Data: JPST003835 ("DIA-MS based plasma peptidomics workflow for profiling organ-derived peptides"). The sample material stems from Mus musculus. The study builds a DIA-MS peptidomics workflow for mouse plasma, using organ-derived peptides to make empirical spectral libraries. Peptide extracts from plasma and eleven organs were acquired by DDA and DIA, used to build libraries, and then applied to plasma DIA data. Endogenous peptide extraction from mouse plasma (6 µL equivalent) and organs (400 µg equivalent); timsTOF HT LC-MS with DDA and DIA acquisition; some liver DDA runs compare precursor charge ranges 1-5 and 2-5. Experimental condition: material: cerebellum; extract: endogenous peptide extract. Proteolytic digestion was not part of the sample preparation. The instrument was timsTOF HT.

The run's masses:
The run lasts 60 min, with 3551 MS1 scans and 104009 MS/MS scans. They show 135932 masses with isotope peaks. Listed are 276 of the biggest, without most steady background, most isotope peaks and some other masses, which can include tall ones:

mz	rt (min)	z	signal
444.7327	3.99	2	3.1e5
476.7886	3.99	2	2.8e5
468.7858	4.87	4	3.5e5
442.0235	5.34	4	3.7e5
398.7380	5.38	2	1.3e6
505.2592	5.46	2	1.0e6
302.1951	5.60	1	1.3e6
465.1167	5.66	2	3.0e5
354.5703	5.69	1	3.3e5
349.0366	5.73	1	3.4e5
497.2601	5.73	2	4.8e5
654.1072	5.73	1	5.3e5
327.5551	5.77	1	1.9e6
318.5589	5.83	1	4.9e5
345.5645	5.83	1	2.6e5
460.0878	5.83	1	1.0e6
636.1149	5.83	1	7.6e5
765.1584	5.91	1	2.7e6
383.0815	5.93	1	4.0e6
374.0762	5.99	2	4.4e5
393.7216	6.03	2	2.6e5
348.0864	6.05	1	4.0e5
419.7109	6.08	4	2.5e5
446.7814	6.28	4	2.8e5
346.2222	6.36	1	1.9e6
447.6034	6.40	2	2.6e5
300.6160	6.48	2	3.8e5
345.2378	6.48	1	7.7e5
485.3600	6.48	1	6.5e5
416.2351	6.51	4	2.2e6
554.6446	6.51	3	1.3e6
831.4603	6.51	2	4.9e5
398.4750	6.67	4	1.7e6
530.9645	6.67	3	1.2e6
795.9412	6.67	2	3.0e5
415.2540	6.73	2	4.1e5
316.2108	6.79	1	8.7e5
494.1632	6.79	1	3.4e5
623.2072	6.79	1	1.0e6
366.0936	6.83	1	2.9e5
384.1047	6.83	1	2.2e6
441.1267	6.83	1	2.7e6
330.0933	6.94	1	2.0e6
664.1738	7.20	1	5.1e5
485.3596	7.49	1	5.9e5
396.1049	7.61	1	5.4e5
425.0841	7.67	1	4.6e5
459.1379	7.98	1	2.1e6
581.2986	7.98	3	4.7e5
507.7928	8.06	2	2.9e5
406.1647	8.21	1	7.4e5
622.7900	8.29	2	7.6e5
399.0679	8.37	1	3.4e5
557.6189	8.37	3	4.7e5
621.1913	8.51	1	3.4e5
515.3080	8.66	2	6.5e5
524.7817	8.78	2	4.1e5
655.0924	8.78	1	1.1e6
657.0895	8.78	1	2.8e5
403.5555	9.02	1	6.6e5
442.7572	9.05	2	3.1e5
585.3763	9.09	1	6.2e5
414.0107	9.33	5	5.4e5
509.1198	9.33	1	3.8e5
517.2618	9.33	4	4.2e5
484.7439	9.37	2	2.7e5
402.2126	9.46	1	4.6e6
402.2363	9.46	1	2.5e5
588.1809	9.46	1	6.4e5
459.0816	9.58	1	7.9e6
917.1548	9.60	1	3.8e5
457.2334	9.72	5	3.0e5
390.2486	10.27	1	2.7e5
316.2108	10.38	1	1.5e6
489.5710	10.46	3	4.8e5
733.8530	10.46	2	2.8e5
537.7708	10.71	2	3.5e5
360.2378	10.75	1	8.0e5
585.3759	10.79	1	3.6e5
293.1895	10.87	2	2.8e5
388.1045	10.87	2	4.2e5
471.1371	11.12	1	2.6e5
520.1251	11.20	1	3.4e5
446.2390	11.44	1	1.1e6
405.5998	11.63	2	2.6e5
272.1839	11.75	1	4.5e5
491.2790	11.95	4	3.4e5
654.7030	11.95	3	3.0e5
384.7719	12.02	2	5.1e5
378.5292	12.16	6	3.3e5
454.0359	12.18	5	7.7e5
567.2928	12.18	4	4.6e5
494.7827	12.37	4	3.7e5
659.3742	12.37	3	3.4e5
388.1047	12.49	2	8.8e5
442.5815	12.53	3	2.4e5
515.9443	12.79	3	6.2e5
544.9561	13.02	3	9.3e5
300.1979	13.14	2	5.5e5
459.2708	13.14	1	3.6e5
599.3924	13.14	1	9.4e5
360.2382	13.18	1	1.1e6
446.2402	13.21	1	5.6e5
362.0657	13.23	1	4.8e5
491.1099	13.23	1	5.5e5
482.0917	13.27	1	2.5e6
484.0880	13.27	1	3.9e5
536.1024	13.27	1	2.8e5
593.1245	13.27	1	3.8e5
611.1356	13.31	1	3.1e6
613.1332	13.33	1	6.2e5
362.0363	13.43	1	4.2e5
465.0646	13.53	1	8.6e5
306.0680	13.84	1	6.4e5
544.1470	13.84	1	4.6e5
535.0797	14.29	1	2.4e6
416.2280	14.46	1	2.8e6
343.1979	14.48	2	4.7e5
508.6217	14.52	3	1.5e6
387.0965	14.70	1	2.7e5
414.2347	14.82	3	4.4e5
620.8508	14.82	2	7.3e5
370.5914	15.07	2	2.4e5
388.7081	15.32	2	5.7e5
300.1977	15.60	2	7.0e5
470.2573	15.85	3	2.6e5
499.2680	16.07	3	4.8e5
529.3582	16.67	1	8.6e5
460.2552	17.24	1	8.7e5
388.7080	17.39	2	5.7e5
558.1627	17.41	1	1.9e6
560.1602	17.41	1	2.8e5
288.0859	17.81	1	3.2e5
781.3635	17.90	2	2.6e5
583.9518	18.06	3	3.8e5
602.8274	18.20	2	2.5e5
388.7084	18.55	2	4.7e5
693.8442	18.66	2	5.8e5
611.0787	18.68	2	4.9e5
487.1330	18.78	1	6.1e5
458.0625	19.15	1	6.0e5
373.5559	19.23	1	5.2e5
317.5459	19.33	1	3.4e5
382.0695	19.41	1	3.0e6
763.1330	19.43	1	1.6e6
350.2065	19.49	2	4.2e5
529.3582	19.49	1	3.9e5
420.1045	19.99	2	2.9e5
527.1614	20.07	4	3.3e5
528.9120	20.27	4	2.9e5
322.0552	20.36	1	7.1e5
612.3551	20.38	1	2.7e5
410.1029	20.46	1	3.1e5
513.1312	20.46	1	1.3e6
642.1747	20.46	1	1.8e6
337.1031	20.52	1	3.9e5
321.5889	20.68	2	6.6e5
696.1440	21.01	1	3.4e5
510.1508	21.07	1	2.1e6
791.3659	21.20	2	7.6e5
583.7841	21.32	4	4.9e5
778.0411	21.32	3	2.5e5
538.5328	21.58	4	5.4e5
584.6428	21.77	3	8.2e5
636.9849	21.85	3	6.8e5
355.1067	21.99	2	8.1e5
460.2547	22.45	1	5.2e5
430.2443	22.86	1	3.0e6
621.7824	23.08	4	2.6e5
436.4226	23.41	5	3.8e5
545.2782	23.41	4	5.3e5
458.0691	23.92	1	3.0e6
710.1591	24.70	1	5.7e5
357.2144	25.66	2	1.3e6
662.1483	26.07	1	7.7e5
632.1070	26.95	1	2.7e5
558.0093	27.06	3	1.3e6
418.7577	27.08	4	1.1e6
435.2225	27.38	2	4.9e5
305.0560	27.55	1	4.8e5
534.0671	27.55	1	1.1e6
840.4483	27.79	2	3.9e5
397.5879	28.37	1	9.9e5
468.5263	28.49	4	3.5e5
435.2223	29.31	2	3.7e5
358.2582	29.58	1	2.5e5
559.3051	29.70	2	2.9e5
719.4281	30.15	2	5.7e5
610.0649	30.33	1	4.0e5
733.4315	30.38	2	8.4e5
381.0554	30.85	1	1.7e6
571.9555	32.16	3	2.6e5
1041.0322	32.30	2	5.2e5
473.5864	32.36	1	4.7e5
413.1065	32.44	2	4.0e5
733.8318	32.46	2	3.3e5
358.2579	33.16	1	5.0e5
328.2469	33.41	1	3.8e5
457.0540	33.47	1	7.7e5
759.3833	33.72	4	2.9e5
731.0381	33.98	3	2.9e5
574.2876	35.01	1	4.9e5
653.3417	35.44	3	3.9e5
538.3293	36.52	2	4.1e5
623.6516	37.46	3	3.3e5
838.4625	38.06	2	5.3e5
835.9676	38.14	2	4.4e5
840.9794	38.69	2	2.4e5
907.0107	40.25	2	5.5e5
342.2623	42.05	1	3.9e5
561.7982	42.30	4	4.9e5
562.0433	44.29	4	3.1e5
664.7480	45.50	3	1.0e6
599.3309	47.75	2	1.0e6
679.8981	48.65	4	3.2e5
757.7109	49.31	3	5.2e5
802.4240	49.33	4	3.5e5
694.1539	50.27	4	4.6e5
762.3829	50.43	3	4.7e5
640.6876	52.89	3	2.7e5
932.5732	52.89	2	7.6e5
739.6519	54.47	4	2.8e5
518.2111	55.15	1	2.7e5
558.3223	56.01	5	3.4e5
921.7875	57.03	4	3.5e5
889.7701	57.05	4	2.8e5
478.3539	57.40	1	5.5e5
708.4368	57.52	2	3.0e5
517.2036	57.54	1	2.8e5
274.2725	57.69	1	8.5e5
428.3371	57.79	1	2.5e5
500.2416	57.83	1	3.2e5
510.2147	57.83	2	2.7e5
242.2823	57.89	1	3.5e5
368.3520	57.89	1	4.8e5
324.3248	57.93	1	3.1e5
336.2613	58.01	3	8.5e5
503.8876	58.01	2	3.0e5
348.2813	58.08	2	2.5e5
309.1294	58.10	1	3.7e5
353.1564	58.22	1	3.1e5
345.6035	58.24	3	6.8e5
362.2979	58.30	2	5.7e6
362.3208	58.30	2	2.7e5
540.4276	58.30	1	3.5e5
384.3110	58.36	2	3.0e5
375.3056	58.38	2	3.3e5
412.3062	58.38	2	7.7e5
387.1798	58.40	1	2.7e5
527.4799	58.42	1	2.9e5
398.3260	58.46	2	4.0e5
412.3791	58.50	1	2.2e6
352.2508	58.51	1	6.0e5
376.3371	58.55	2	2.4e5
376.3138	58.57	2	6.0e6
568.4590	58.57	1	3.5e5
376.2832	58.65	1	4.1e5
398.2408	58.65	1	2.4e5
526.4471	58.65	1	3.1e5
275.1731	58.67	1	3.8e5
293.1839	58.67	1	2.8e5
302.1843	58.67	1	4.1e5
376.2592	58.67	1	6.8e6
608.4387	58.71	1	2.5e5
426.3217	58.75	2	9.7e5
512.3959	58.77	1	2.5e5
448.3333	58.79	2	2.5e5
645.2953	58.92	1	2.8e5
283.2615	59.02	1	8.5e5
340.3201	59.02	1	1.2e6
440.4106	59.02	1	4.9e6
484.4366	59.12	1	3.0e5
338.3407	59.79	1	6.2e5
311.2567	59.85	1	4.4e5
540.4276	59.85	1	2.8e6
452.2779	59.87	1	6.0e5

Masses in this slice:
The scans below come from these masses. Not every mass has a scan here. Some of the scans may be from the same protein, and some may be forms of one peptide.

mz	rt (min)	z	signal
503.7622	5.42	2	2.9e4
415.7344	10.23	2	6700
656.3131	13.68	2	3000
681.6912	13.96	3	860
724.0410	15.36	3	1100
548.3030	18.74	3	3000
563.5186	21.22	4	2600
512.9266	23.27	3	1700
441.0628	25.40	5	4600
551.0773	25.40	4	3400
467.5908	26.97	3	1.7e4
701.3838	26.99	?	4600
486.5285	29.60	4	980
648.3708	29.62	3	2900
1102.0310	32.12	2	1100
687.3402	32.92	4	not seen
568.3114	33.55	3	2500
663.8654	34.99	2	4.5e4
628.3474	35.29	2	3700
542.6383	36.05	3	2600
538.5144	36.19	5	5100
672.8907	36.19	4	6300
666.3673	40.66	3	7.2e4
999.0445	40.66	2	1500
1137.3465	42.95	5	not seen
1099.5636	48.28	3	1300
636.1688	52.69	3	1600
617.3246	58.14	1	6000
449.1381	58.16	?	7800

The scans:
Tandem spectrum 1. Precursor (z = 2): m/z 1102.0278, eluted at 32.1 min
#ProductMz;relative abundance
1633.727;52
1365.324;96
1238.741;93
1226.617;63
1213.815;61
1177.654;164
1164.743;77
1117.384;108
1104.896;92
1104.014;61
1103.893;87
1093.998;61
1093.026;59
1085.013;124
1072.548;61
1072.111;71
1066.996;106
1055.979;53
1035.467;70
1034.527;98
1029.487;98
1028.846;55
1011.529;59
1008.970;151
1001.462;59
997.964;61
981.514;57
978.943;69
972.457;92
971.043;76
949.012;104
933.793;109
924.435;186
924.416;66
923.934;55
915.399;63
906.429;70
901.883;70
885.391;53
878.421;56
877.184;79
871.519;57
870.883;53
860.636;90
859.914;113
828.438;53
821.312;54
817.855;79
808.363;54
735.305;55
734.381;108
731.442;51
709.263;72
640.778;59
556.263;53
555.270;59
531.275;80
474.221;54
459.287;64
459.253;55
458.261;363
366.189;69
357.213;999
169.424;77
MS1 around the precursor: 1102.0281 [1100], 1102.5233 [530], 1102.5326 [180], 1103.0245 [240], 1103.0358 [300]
Ions assigned:
y3	357.213
y4	458.261
y7	828.438
b6	734.381
b9	1035.467
b16²⁺	923.934
b17²⁺	972.457
b14-NH3²⁺	808.363
b16-NH3²⁺	915.399
precursor-H2O²⁺	1093.026
Proposed peptides: {"RESTFLDEGPNEQEITPLQ": "fairly confident, 90%"}
From: Microtubule-associated protein 1A (Map1a, Q9QYR6)

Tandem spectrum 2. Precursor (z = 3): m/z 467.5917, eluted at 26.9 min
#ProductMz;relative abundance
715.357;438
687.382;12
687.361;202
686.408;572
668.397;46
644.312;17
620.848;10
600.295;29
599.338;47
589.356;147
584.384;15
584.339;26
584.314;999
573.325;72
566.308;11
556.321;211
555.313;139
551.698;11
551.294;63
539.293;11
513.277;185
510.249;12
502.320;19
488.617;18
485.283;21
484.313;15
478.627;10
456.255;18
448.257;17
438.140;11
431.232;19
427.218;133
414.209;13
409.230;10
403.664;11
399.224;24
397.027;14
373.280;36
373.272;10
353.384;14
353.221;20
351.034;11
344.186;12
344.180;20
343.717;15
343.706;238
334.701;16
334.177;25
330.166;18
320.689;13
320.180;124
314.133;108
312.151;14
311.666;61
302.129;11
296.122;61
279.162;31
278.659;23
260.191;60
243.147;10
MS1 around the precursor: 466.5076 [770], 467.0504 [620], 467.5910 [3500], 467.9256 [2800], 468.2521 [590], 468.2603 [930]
Ions assigned:
y3	373.280
y4	502.320
y5	589.356
y6	686.408
y6²⁺	343.706
y7²⁺	409.230
b5	513.277
b6	584.314
b7	715.357
y4-H2O	484.313
y6-H2O	668.397
y6-H2O²⁺	334.701
b6-H2O	566.308
a5	485.283
a6	556.321
a7	687.361
internal-PSE-H2O	296.122
internal-PSE	314.133
internal-SEL	330.166
internal-RGEA	414.209
internal-PSEL	427.218
internal-LRGE	456.255
internal-PSELK	555.313
Proposed peptides: {"GLRGEAMPSELKL": "confident, 99%"}
From: Glyoxylate reductase/hydroxypyruvate reductase (Grhpr, Q91Z53)

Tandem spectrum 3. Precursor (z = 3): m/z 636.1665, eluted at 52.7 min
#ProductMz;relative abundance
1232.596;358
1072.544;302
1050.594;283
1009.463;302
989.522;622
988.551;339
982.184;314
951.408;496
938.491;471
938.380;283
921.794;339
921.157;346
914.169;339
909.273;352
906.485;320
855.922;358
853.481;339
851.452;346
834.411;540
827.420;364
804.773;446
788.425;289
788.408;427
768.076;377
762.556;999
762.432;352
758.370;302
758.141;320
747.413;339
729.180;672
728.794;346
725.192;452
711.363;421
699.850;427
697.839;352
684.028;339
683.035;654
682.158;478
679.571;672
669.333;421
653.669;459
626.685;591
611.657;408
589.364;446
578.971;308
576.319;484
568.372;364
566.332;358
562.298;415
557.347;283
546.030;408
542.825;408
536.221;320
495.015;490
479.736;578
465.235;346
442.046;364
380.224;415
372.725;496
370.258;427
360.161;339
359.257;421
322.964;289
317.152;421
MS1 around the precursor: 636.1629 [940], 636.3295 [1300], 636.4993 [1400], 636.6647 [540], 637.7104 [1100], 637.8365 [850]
Ions assigned: nothing assigned
Proposed peptides: unassigned

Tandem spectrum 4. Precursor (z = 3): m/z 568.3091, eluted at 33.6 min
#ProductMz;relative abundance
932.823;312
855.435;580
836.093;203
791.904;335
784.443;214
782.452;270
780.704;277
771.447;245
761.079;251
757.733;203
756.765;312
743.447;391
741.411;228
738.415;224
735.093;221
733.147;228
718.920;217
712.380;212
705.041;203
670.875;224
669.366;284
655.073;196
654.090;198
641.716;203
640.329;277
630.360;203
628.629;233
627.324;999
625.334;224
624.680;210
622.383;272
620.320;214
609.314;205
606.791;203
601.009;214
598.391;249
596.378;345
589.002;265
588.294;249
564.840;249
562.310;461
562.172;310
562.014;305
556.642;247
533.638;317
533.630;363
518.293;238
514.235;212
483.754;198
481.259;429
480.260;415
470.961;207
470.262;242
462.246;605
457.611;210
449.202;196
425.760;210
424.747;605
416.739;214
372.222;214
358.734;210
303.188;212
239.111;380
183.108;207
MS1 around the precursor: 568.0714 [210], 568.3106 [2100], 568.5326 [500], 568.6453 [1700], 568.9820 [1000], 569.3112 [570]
Ions assigned:
y5	622.383
y7²⁺	424.747
b2	239.111
b5	480.260
b6	627.324
b8	855.435
b12²⁺	669.366
y5-NH3²⁺	303.188
b5-H2O	462.246
b6-H2O	609.314
precursor-H2O³⁺	562.310
internal-PEKKL	596.378
internal-PEKKLF	743.447
Proposed peptides: {"HTIAGFLDPEKKLFS": "fairly confident, 90%"}
From: RNA polymerase II subunit A C-terminal domain phosphatase (Ctdp1, Q7TSG2)

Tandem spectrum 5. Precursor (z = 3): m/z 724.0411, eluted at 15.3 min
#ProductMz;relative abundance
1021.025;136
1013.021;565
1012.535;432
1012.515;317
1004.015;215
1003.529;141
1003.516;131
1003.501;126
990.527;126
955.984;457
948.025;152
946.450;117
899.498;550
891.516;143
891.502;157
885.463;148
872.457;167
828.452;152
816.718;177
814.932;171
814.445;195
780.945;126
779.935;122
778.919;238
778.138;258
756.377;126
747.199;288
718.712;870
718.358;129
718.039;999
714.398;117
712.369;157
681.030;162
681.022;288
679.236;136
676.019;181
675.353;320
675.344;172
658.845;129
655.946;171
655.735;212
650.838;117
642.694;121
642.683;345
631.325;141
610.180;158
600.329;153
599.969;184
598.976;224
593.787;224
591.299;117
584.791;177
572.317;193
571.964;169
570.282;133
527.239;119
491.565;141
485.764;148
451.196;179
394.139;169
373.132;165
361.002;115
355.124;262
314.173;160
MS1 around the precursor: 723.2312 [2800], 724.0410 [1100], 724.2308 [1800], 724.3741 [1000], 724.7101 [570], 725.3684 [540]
Ions assigned:
y8	872.457
y13²⁺	714.398
y14²⁺	778.919
y15²⁺	814.445
y17²⁺	899.498
y18³⁺	642.683
y19²⁺	1021.025
y19³⁺	681.022
b3	373.132
b18²⁺	955.984
b19²⁺	1012.515
y3-NH3	314.173
b3-H2O	355.124
b19-H2O²⁺	1003.516
b19-NH3²⁺	1004.015
precursor-H2O³⁺	718.039
precursor-NH3³⁺	718.358
b19²⁺ isotope	1013.021
Proposed peptides: {"EDQGLAEKDKALEQRGAALQ": "fairly confident, 90%"}
From: Microtubule-associated protein 1A (Map1a, Q9QYR6)

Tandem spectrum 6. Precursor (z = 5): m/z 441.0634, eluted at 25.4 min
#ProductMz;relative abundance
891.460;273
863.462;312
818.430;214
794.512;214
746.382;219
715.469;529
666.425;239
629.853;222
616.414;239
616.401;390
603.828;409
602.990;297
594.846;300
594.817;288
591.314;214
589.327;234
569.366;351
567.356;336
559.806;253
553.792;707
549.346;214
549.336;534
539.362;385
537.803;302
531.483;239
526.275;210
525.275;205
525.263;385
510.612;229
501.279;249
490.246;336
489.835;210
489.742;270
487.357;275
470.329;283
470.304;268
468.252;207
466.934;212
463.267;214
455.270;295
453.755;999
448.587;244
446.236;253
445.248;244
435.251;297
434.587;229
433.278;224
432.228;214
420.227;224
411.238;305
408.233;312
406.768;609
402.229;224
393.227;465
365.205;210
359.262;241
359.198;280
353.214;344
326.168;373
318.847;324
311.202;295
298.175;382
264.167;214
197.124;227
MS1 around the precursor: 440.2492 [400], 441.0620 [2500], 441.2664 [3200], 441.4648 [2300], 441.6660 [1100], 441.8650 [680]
Ions assigned:
y3	359.262
y4	487.357
y5	616.401
y6	715.469
y7²⁺	406.768
b9²⁺	525.263
y4-NH3	470.329
y7-H2O	794.512
Proposed peptides: {"ASFKRMNVDKVIPVEKLVK": "fairly confident, 90%"}
From: Microtubule-associated protein RP/EB family member 2 (Mapre2, Q8R001)

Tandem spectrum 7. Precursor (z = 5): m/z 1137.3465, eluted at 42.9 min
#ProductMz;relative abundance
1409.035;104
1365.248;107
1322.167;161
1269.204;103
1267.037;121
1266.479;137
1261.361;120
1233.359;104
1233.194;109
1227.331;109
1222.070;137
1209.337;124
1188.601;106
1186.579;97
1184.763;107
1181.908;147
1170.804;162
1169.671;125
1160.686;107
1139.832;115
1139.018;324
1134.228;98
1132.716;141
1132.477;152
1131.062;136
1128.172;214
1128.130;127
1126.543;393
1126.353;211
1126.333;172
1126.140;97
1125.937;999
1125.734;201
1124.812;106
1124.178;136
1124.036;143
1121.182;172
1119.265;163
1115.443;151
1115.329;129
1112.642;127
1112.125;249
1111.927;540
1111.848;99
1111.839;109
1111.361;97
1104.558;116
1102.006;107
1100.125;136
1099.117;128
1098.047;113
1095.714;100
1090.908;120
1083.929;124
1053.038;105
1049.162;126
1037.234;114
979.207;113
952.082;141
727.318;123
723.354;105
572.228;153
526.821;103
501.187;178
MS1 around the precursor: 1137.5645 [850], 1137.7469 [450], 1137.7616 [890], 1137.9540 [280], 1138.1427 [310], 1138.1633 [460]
Ions assigned: nothing assigned
Proposed peptides: unidentified

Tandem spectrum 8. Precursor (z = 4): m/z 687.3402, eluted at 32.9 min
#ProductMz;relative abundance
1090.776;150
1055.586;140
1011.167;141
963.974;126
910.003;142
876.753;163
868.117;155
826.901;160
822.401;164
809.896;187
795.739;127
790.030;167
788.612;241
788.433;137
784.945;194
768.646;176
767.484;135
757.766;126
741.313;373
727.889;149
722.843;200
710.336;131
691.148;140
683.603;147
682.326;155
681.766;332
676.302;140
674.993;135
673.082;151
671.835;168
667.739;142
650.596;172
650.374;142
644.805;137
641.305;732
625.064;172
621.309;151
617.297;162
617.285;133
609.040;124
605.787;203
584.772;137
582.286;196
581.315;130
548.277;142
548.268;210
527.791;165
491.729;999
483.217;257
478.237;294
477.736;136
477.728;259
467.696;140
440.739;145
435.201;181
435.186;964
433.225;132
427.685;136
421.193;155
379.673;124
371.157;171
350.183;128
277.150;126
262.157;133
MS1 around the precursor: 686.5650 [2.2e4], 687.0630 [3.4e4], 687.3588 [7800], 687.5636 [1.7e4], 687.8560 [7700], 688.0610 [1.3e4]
Ions assigned:
b6	741.313
b6²⁺	371.157
b7²⁺	435.186
b8²⁺	491.729
b9²⁺	548.268
b10²⁺	605.787
b11²⁺	641.305
b12²⁺	722.843
b8-NH3²⁺	483.217
b16-NH3²⁺	963.974
Proposed peptides: {"SHRDMNQILDAYENKKPFYLYT": "fairly confident, 90%"}
From: Tryptophan--tRNA ligase, cytoplasmic (Wars1, P32921)

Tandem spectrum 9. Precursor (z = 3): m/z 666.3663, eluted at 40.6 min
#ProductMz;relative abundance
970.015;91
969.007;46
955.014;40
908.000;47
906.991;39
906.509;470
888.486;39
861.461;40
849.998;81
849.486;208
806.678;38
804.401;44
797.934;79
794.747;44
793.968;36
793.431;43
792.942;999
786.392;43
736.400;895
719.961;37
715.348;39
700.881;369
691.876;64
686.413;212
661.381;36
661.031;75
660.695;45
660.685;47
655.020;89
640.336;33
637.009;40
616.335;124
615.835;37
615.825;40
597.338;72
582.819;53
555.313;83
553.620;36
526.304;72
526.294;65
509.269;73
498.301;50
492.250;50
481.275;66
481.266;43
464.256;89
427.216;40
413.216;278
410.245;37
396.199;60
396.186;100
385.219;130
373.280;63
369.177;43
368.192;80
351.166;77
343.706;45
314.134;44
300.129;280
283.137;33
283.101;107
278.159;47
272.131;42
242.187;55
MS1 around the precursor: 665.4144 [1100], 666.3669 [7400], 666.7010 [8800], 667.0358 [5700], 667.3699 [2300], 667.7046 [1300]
Against scan 2, this peptide measures about 596.32 Da heavier. Shared peaks include that scan's y3, y6 and y6²⁺.
Ions assigned:
y3	373.280
y6	686.413
y6²⁺	343.706
y8	888.486
y9²⁺	509.269
y11²⁺	615.825
y13²⁺	700.881
y14²⁺	736.400
y15²⁺	792.942
y16²⁺	849.486
y17²⁺	906.509
b3	300.129
b4	413.216
b5	526.294
b6	597.338
b11²⁺	555.313
y2-H2O	242.187
y13-H2O²⁺	691.876
y18-NH3²⁺	955.014
b3-NH3	283.101
b4-NH3	396.186
b16-NH3²⁺	804.401
a3	272.131
a4	385.219
a5	498.301
precursor-NH3³⁺	660.695
internal-PSE	314.134
internal-PSEL	427.216
precursor-NH3³⁺ isotope	661.031
Proposed peptides: {"ANNLLAGLRGEAMPSELKL": "confident, 99%"}
From: Glyoxylate reductase/hydroxypyruvate reductase (Grhpr, Q91Z53)

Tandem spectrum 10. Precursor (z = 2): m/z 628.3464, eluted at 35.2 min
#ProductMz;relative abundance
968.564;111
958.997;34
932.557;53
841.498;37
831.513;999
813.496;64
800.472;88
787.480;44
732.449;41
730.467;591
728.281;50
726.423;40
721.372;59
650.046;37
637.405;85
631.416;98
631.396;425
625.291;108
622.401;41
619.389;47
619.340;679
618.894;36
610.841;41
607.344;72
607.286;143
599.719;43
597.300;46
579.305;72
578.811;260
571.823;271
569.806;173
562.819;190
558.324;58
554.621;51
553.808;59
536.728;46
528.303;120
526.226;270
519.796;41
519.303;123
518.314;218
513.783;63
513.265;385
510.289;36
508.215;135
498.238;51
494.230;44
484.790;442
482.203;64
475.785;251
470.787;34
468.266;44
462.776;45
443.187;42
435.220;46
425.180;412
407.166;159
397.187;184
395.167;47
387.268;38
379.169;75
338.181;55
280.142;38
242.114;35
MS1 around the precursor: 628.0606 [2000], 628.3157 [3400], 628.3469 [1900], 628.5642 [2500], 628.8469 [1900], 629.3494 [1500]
Ions assigned:
y3	387.268
y4	518.314
y5	631.396
y6	730.467
y7	831.513
y8	968.564
y8²⁺	484.790
y9²⁺	528.303
y10²⁺	571.823
b4	425.180
b5	526.226
b6	625.291
b8²⁺	435.220
b9²⁺	513.265
b10²⁺	569.806
y7-H2O	813.496
y8-H2O²⁺	475.785
y9-H2O²⁺	519.303
y9-NH3²⁺	519.796
y10-H2O²⁺	562.819
b4-H2O	407.166
b5-H2O	508.215
b6-H2O	607.286
a6	597.300
precursor-H2O²⁺	619.340
internal-HTV	338.181
Proposed peptides: {"(ac)-ASSHTVLMRLV": "confident, 99%"}
From: 3'(2'),5'-bisphosphate nucleotidase 1 (Bpnt1, Q9Z0S1)

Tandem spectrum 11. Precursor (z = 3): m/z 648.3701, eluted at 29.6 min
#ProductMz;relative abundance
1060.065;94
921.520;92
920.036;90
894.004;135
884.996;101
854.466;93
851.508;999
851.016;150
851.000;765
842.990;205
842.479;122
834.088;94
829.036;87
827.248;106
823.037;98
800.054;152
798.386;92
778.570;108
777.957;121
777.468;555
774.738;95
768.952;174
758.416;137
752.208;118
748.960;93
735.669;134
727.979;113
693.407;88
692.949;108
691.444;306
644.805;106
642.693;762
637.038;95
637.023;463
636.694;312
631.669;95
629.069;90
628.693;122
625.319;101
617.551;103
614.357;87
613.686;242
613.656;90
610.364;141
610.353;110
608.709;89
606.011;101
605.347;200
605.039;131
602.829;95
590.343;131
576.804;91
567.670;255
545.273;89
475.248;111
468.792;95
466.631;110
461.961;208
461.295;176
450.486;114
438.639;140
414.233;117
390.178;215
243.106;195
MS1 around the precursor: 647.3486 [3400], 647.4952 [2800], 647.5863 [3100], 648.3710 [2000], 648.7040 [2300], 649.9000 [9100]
Ions assigned:
y11²⁺	691.444
y12²⁺	748.960
y13²⁺	777.468
y14²⁺	851.000
y14³⁺	567.670
y15³⁺	610.353
b2	243.106
b3	390.178
b15²⁺	884.996
y13-NH3²⁺	768.952
y14-NH3²⁺	842.479
precursor-NH3³⁺	642.693
y14²⁺ isotope	851.508
Proposed peptides: {"NQFGDSQQLRLVRILR": "fairly confident, 90%"}
From: Microtubule-actin cross-linking factor 1, isoforms 1/2/3/4 (Macf1, Q9QXZ0) (or a close relative)

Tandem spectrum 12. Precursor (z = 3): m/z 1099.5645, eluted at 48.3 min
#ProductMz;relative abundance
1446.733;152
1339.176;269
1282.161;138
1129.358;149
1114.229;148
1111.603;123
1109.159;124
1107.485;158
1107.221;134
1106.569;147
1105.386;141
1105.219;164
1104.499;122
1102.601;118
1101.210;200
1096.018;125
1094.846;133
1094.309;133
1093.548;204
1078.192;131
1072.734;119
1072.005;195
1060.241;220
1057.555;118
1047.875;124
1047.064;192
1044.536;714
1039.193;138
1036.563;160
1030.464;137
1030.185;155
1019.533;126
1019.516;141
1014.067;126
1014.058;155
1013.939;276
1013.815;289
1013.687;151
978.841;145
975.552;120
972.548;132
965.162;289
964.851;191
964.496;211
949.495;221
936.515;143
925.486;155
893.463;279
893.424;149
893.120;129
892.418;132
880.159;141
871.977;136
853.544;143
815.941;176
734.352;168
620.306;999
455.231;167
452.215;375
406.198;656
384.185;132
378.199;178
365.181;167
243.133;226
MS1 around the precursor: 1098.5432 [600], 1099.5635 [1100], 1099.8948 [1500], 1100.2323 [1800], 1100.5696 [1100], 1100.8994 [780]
Ions assigned: nothing assigned
Proposed peptides: no confident match

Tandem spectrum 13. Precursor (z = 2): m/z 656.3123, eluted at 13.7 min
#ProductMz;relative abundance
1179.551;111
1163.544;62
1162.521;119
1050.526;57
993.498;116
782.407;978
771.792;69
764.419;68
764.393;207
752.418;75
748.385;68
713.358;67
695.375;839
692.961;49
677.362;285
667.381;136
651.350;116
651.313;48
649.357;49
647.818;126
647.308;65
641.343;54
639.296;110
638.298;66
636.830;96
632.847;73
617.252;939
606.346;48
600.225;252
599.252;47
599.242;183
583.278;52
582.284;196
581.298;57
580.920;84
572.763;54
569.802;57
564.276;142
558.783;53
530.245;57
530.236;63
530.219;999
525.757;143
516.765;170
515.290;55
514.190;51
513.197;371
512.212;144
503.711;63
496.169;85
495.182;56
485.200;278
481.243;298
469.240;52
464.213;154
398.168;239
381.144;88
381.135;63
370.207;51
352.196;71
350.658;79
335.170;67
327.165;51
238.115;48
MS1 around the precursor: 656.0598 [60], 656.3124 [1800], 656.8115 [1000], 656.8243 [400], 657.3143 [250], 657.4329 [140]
Ions assigned:
y5	530.219
y6	617.252
b5	481.243
b6	582.284
b7	695.375
b8	782.407
b10	993.498
b11	1050.526
b12	1179.551
y5-H2O	512.212
y5-NH3	513.197
y6-H2O	599.242
y6-NH3	600.225
b4-H2O	335.170
b5-NH3	464.213
b6-H2O	564.276
b7-H2O	677.362
b8-H2O	764.393
b12-NH3	1162.521
a7	667.381
precursor-H2O²⁺	647.308
internal-PTQ	327.165
internal-PNGE	398.168
Proposed peptides: {"PGPTQTLSPNGEN": "confident, 99%"}
From: Microtubule-associated protein RP/EB family member 2 (Mapre2, Q8R001)

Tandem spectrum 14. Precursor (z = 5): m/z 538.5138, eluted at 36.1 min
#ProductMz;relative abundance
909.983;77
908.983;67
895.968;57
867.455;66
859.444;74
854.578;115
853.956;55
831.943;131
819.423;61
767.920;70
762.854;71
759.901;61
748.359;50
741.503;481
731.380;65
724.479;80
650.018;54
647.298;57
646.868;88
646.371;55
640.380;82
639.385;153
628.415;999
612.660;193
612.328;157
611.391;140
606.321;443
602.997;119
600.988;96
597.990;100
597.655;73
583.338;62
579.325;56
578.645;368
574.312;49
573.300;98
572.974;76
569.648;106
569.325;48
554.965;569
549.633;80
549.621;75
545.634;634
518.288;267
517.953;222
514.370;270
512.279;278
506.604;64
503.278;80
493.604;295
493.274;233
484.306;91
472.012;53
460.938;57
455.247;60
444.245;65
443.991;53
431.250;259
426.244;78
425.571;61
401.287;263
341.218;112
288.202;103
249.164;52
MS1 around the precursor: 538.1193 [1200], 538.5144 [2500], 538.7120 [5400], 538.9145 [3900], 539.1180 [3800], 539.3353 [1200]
Ions assigned:
y2	288.202
y3	401.287
y4	514.370
y5	628.415
y6	741.503
y7	854.578
b4²⁺	249.164
b11²⁺	646.371
b11³⁺	431.250
b13³⁺	493.274
b14²⁺	767.920
b14³⁺	512.279
b15²⁺	831.943
b15³⁺	554.965
b16²⁺	867.455
b16³⁺	578.645
b17³⁺	612.328
b18³⁺	650.018
y5-NH3	611.391
y6-NH3	724.479
b17-H2O²⁺	908.983
internal-LLN	341.218
b13³⁺ isotope	493.604
b17³⁺ isotope	612.660
Proposed peptides: {"ARLRTATLRHDADGQATLLNLLLR": "confident, 99%"}
From: 26S proteasome non-ATPase regulatory subunit 3 (Psmd3, P14685)

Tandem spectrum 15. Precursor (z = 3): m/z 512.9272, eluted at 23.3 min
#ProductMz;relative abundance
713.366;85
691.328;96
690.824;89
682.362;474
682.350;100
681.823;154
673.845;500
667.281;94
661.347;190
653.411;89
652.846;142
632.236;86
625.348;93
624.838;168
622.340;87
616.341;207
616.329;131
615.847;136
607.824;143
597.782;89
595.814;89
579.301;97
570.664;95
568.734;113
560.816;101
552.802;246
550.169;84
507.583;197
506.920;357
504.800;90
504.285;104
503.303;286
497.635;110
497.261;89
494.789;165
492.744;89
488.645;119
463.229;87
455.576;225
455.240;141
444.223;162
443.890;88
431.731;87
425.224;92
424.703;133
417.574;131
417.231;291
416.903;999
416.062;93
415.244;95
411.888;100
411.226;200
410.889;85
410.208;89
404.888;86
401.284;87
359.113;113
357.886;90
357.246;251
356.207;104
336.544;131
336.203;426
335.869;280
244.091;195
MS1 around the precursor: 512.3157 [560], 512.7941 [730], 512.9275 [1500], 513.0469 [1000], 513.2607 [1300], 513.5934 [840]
Ions assigned:
y3	401.284
y5²⁺	357.246
y7²⁺	503.303
y8²⁺	560.816
y9²⁺	624.838
y10²⁺	682.362
y10³⁺	455.240
b8²⁺	568.734
b10²⁺	681.823
y7-NH3²⁺	494.789
y9-H2O²⁺	615.847
y9-NH3²⁺	616.329
y10-NH3²⁺	673.845
precursor-H2O³⁺	506.920
y10³⁺ isotope	455.576
Proposed peptides: {"(ac)-MDQDYERRLLR": "confident, 99%"}
From: Fizzy-related protein homolog (Fzr1, Q9R1K5)

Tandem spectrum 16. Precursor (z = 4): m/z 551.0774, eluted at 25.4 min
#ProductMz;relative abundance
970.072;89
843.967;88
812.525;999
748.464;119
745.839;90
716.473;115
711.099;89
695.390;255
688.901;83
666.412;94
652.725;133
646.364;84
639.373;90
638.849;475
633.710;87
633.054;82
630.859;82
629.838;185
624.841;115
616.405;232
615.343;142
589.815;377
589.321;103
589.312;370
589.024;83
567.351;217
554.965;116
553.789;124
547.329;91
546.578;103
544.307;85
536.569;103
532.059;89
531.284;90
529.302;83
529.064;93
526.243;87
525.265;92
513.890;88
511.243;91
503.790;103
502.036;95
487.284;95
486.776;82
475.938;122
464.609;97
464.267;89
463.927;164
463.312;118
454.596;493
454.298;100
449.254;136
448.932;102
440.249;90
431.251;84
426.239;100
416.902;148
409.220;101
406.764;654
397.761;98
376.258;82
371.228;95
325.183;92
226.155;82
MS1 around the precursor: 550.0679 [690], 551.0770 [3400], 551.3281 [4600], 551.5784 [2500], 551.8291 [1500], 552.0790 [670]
The same neutral mass as scan 6, in a different charge state and at about the same time. Shared peaks include scan 6's b9²⁺, y5 and y7²⁺.
Ions assigned:
y5	616.405
y7	812.525
y7²⁺	406.764
y8²⁺	463.312
b9²⁺	525.265
b10²⁺	589.312
b11²⁺	638.849
b11³⁺	426.239
b12²⁺	695.390
b12³⁺	463.927
b14³⁺	529.302
y7-H2O²⁺	397.761
y8-H2O²⁺	454.298
b11-H2O²⁺	629.838
precursor-H2O⁴⁺	546.578
internal-EKL	371.228
internal-PVEKL	567.351
b10²⁺ isotope	589.815
Proposed peptides: {"ASFKRMNVDKVIPVEKLVK": "fairly confident, 90%"}
From: Microtubule-associated protein RP/EB family member 2 (Mapre2, Q8R001)

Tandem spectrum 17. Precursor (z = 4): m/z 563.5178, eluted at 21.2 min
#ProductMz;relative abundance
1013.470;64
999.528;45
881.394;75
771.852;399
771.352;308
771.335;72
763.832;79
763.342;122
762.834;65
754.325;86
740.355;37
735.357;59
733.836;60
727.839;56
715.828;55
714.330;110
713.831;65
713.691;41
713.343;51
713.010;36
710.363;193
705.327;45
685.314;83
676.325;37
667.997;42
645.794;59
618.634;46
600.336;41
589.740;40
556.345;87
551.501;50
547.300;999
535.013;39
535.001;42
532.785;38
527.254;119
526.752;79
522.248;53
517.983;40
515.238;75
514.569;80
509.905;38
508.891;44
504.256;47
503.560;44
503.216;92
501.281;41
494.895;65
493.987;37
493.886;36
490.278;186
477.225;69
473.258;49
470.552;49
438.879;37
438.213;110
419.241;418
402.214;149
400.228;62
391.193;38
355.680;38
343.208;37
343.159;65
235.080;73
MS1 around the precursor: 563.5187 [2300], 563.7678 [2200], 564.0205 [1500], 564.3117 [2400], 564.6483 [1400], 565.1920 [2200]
Ions assigned:
y3	419.241
y4	490.278
y5	547.300
y6	710.363
y17³⁺	713.010
b5	685.314
b5²⁺	343.159
b11²⁺	713.831
b12²⁺	771.352
b12³⁺	514.569
b14²⁺	881.394
y3-NH3	402.214
b2-NH3	235.080
b6-NH3²⁺	391.193
b11-NH3²⁺	705.327
b12-NH3²⁺	762.834
y17³⁺ isotope	713.343
b11²⁺ isotope	714.330
b12²⁺ isotope	771.852
Proposed peptides: {"NHRYNIERMPDDYGAPRF": "fairly confident, 90%"}
From: rRNA-processing protein FCF1 homolog (Fcf1, Q9CTH6)

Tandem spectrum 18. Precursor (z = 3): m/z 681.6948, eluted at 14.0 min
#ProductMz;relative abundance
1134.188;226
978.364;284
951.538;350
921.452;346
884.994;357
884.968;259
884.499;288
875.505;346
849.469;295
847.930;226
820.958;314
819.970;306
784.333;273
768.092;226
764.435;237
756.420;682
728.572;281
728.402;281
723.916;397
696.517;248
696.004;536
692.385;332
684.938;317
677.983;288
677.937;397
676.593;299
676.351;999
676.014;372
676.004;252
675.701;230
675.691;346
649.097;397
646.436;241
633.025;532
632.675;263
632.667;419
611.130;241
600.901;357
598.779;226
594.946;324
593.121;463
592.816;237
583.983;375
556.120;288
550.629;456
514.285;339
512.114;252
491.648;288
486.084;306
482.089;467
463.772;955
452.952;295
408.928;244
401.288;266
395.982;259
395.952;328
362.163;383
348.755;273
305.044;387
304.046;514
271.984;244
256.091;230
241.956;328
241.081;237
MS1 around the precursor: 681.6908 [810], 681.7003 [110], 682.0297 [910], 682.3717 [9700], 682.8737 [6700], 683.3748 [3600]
Ions assigned:
b9²⁺	463.772
b11²⁺	592.816
b15²⁺	819.970
y15-NH3²⁺	847.930
y16-NH3²⁺	921.452
precursor-H2O³⁺	675.691
precursor-NH3³⁺	676.014
Proposed peptides: {"AIFGGARPREEVVQKEQE": "tentative, 60%"}
From: Eukaryotic translation initiation factor 4H (Eif4h, Q9WUK2), if the peptide is right

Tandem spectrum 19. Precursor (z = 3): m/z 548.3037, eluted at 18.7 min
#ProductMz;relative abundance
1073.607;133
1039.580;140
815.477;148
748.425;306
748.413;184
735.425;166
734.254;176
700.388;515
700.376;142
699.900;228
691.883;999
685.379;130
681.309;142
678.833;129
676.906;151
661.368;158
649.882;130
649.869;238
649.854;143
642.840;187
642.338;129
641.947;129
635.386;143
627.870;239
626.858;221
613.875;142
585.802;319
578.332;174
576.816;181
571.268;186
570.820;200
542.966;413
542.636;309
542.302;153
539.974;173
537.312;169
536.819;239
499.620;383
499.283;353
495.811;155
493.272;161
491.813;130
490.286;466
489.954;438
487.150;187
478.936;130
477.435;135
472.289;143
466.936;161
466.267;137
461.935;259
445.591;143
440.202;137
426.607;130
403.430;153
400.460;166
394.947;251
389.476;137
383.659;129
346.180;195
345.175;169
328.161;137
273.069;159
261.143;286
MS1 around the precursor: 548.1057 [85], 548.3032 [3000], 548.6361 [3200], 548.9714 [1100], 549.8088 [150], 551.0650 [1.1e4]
Ions assigned:
y2	261.143
y7	815.477
y8²⁺	472.289
y9²⁺	536.819
y11²⁺	649.869
y12²⁺	700.388
b3	345.175
b5	571.268
b10²⁺	585.802
b11²⁺	642.338
b12²⁺	691.883
b13²⁺	748.425
precursor-H2O³⁺	542.302
precursor-NH3³⁺	542.636
precursor-NH3³⁺ isotope	542.966
b11²⁺ isotope	642.840
Proposed peptides: {"DKTPEEKDKVLVLE": "confident, 99%"}
From: Microtubule-associated protein 1A (Map1a, Q9QYR6)

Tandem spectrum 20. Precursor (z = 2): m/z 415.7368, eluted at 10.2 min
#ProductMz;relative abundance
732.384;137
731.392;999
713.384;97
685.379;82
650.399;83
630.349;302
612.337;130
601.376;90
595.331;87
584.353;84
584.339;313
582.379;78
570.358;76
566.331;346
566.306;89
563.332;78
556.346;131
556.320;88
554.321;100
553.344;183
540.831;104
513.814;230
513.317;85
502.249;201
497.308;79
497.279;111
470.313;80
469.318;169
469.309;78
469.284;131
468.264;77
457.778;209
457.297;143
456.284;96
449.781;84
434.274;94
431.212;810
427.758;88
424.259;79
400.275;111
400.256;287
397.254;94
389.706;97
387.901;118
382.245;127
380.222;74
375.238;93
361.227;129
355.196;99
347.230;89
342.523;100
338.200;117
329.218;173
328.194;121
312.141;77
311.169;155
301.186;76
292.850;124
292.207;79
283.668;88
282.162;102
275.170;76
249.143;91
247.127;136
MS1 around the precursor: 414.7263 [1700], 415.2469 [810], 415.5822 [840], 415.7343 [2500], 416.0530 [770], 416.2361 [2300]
Ions assigned:
y2	247.127
y4	431.212
y5	502.249
y6	630.349
y7	731.392
b3	329.218
b4	400.256
b5	497.308
b6	584.339
y6-H2O	612.337
y7-H2O	713.384
b4-H2O	382.245
b6-H2O	566.331
b6-H2O²⁺	283.668
a5	469.309
a6	556.346
internal-TKA	301.186
Proposed peptides: {"VTKAPSLD": "confident, 99%"}
From: Microtubule-associated protein 1A (Map1a, Q9QYR6)

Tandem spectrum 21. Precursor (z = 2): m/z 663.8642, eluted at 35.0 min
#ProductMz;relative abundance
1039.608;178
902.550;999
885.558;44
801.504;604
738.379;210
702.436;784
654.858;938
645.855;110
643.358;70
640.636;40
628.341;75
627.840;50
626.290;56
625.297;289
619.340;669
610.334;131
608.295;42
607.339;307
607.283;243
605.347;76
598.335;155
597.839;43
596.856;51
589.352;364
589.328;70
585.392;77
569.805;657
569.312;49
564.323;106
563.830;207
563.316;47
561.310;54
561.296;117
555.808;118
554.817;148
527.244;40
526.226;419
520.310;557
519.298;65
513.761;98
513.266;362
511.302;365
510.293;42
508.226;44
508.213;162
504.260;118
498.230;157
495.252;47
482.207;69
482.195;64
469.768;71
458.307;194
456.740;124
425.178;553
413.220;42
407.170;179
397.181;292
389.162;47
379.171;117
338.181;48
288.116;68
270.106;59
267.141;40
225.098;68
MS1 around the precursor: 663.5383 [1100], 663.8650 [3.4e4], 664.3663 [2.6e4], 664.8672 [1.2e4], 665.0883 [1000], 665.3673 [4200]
Against scan 10, the neutral mass is about 71.04 Da heavier. Recurring here: that scan's b4, b5, b6, b9²⁺ and b10²⁺. Moved by the same mass: scan 10's y3 to 458.307 (y4 here), y4 to 589.352 (y5 here), y5 to 702.436 (y6 here), y6 to 801.504 (y7 here), y7 to 902.550 (y8 here).
Ions assigned:
y4	458.307
y5	589.352
y6	702.436
y7	801.504
y8	902.550
y9	1039.608
y9²⁺	520.310
y10²⁺	563.830
y11²⁺	607.339
b3	288.116
b4	425.178
b5	526.226
b6	625.297
b7	738.379
b9²⁺	513.266
b10²⁺	569.805
b11²⁺	619.340
y9-H2O²⁺	511.302
y10-H2O²⁺	554.817
y11-H2O²⁺	598.335
b3-H2O	270.106
b4-H2O	407.170
b5-H2O	508.213
b6-H2O	607.283
b9-H2O²⁺	504.260
b10-NH3²⁺	561.296
b11-H2O²⁺	610.334
a4	397.181
a5	498.230
precursor-H2O²⁺	654.858
internal-SH	225.098
internal-HTV	338.181
Proposed peptides: {"(ac)-ASSHTVLMRLVA": "confident, 99%"}
From: 3'(2'),5'-bisphosphate nucleotidase 1 (Bpnt1, Q9Z0S1)

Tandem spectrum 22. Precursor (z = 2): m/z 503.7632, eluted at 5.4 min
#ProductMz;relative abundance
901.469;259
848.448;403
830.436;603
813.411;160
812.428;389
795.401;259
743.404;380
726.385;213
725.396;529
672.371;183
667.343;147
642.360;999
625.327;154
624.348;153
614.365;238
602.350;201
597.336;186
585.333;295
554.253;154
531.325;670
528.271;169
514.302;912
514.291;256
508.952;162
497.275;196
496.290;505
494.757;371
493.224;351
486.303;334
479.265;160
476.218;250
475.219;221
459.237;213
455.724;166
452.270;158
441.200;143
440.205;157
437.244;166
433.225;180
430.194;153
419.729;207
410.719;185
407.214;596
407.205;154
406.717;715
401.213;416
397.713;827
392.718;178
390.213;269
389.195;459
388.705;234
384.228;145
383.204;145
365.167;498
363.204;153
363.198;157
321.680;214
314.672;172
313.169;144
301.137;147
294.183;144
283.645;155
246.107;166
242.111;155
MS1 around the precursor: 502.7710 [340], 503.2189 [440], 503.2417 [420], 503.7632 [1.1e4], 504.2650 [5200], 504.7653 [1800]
Ions assigned:
y4	365.167
y5	493.224
y8	848.448
b4	401.213
b5	514.302
b6	642.360
b6²⁺	321.680
b7	743.404
b8	830.436
b9	901.469
y3-H2O	246.107
y5-H2O	475.219
y9-H2O²⁺	459.237
b4-H2O	383.204
b5-H2O	496.290
b5-NH3	497.275
b6-H2O	624.348
b6-NH3	625.327
b6-NH3²⁺	313.169
b7-H2O	725.396
b7-NH3	726.385
b7-H2O²⁺	363.198
b8-H2O	812.428
b8-NH3	813.411
b8-H2O²⁺	406.717
b8-NH3²⁺	407.205
a5	486.303
a6	614.365
precursor-H2O²⁺	494.757
Proposed peptides: {"ASKNLQTSAS": "confident, 99%"}
From: Splicing factor, suppressor of white-apricot homolog (Sfswap, Q3USH5)

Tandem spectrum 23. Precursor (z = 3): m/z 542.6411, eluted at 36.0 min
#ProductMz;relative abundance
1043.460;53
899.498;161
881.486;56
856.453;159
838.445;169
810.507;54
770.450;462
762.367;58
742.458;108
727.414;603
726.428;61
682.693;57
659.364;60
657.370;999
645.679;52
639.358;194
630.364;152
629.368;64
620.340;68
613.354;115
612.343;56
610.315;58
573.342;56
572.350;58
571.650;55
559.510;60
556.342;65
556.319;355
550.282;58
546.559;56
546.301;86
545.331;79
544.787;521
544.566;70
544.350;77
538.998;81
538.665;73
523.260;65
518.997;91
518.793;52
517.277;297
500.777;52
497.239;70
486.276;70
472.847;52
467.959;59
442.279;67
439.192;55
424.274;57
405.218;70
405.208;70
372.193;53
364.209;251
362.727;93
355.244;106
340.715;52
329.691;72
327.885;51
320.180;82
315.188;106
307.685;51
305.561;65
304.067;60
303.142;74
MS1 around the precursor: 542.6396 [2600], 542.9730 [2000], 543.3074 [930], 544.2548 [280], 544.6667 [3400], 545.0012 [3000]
Ions assigned:
y2	303.142
y4	517.277
y5	630.364
y6	727.414
y6²⁺	364.209
y7	856.453
b3	355.244
b4	442.279
b5	556.319
b6	657.370
b7	770.450
b8	899.498
y5-H2O	612.343
y7-H2O	838.445
b4-H2O	424.274
b6-H2O	639.358
b6-H2O²⁺	320.180
b8-H2O	881.486
a6	629.368
a7	742.458
Proposed peptides: {"RVVSNTIEPLTLFH": "confident, 99%"}
From: Microtubule-associated protein 1A (Map1a, Q9QYR6)

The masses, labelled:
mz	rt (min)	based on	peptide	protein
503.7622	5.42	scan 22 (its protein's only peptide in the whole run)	ASKNLQTSAS	Sfswap (rests on one peptide)
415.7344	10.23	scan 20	VTKAPSLD	Map1a
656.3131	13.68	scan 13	PGPTQTLSPNGEN	Mapre2
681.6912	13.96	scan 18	AIFGGARPREEVVQKEQE (uncertain)	Eif4h, if the peptide is right
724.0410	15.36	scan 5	EDQGLAEKDKALEQRGAALQ	Map1a
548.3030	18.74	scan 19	DKTPEEKDKVLVLE	Map1a
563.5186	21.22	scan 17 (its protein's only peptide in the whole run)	NHRYNIERMPDDYGAPRF	Fcf1 (rests on one peptide)
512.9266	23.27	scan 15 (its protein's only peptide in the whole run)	(ac)-MDQDYERRLLR	Fzr1 (rests on one peptide)
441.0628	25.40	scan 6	ASFKRMNVDKVIPVEKLVK	Mapre2
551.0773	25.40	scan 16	ASFKRMNVDKVIPVEKLVK	Mapre2
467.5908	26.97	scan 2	GLRGEAMPSELKL	Grhpr
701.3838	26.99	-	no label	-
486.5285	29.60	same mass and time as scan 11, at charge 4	NQFGDSQQLRLVRILR	Macf1 (or a close relative)
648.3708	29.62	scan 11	NQFGDSQQLRLVRILR	Macf1 (or a close relative)
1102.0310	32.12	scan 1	RESTFLDEGPNEQEITPLQ	Map1a
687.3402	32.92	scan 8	SHRDMNQILDAYENKKPFYLYT	Wars1
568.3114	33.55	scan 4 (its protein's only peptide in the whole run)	HTIAGFLDPEKKLFS	Ctdp1 (rests on one peptide)
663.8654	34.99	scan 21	(ac)-ASSHTVLMRLVA	Bpnt1
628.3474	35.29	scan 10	(ac)-ASSHTVLMRLV	Bpnt1
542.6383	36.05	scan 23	RVVSNTIEPLTLFH	Map1a
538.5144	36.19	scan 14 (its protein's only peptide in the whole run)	ARLRTATLRHDADGQATLLNLLLR	Psmd3 (rests on one peptide)
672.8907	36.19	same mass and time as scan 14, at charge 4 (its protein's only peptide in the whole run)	ARLRTATLRHDADGQATLLNLLLR	Psmd3 (rests on one peptide)
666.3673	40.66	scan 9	ANNLLAGLRGEAMPSELKL	Grhpr
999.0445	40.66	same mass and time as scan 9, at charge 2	ANNLLAGLRGEAMPSELKL	Grhpr
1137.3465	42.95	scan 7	no label	-
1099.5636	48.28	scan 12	no label	-
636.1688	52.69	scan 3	no label	-
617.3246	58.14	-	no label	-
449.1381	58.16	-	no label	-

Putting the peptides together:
- Scans 1, 5, 19, 20 and 23: 5 peptides of Microtubule-associated protein 1A (Map1a, Q9QYR6). These scans cover residues 178-191, 1423-1442, 1470-1483, 1697-1715 and 2194-2201 of its 2776 residues.
- Scans 2 and 9: 2 peptides of Glyoxylate reductase/hydroxypyruvate reductase (Grhpr, Q91Z53). These scans cover residues 310-328 of its 328 residues.
- Scans 6, 13 and 16: 2 peptides of Microtubule-associated protein RP/EB family member 2 (Mapre2, Q8R001). These scans cover residues 2-14 and 122-140 of its 326 residues.
- Scans 10 and 21: 2 peptides of 3'(2'),5'-bisphosphate nucleotidase 1 (Bpnt1, Q9Z0S1). These scans cover residues 2-13 of its 308 residues.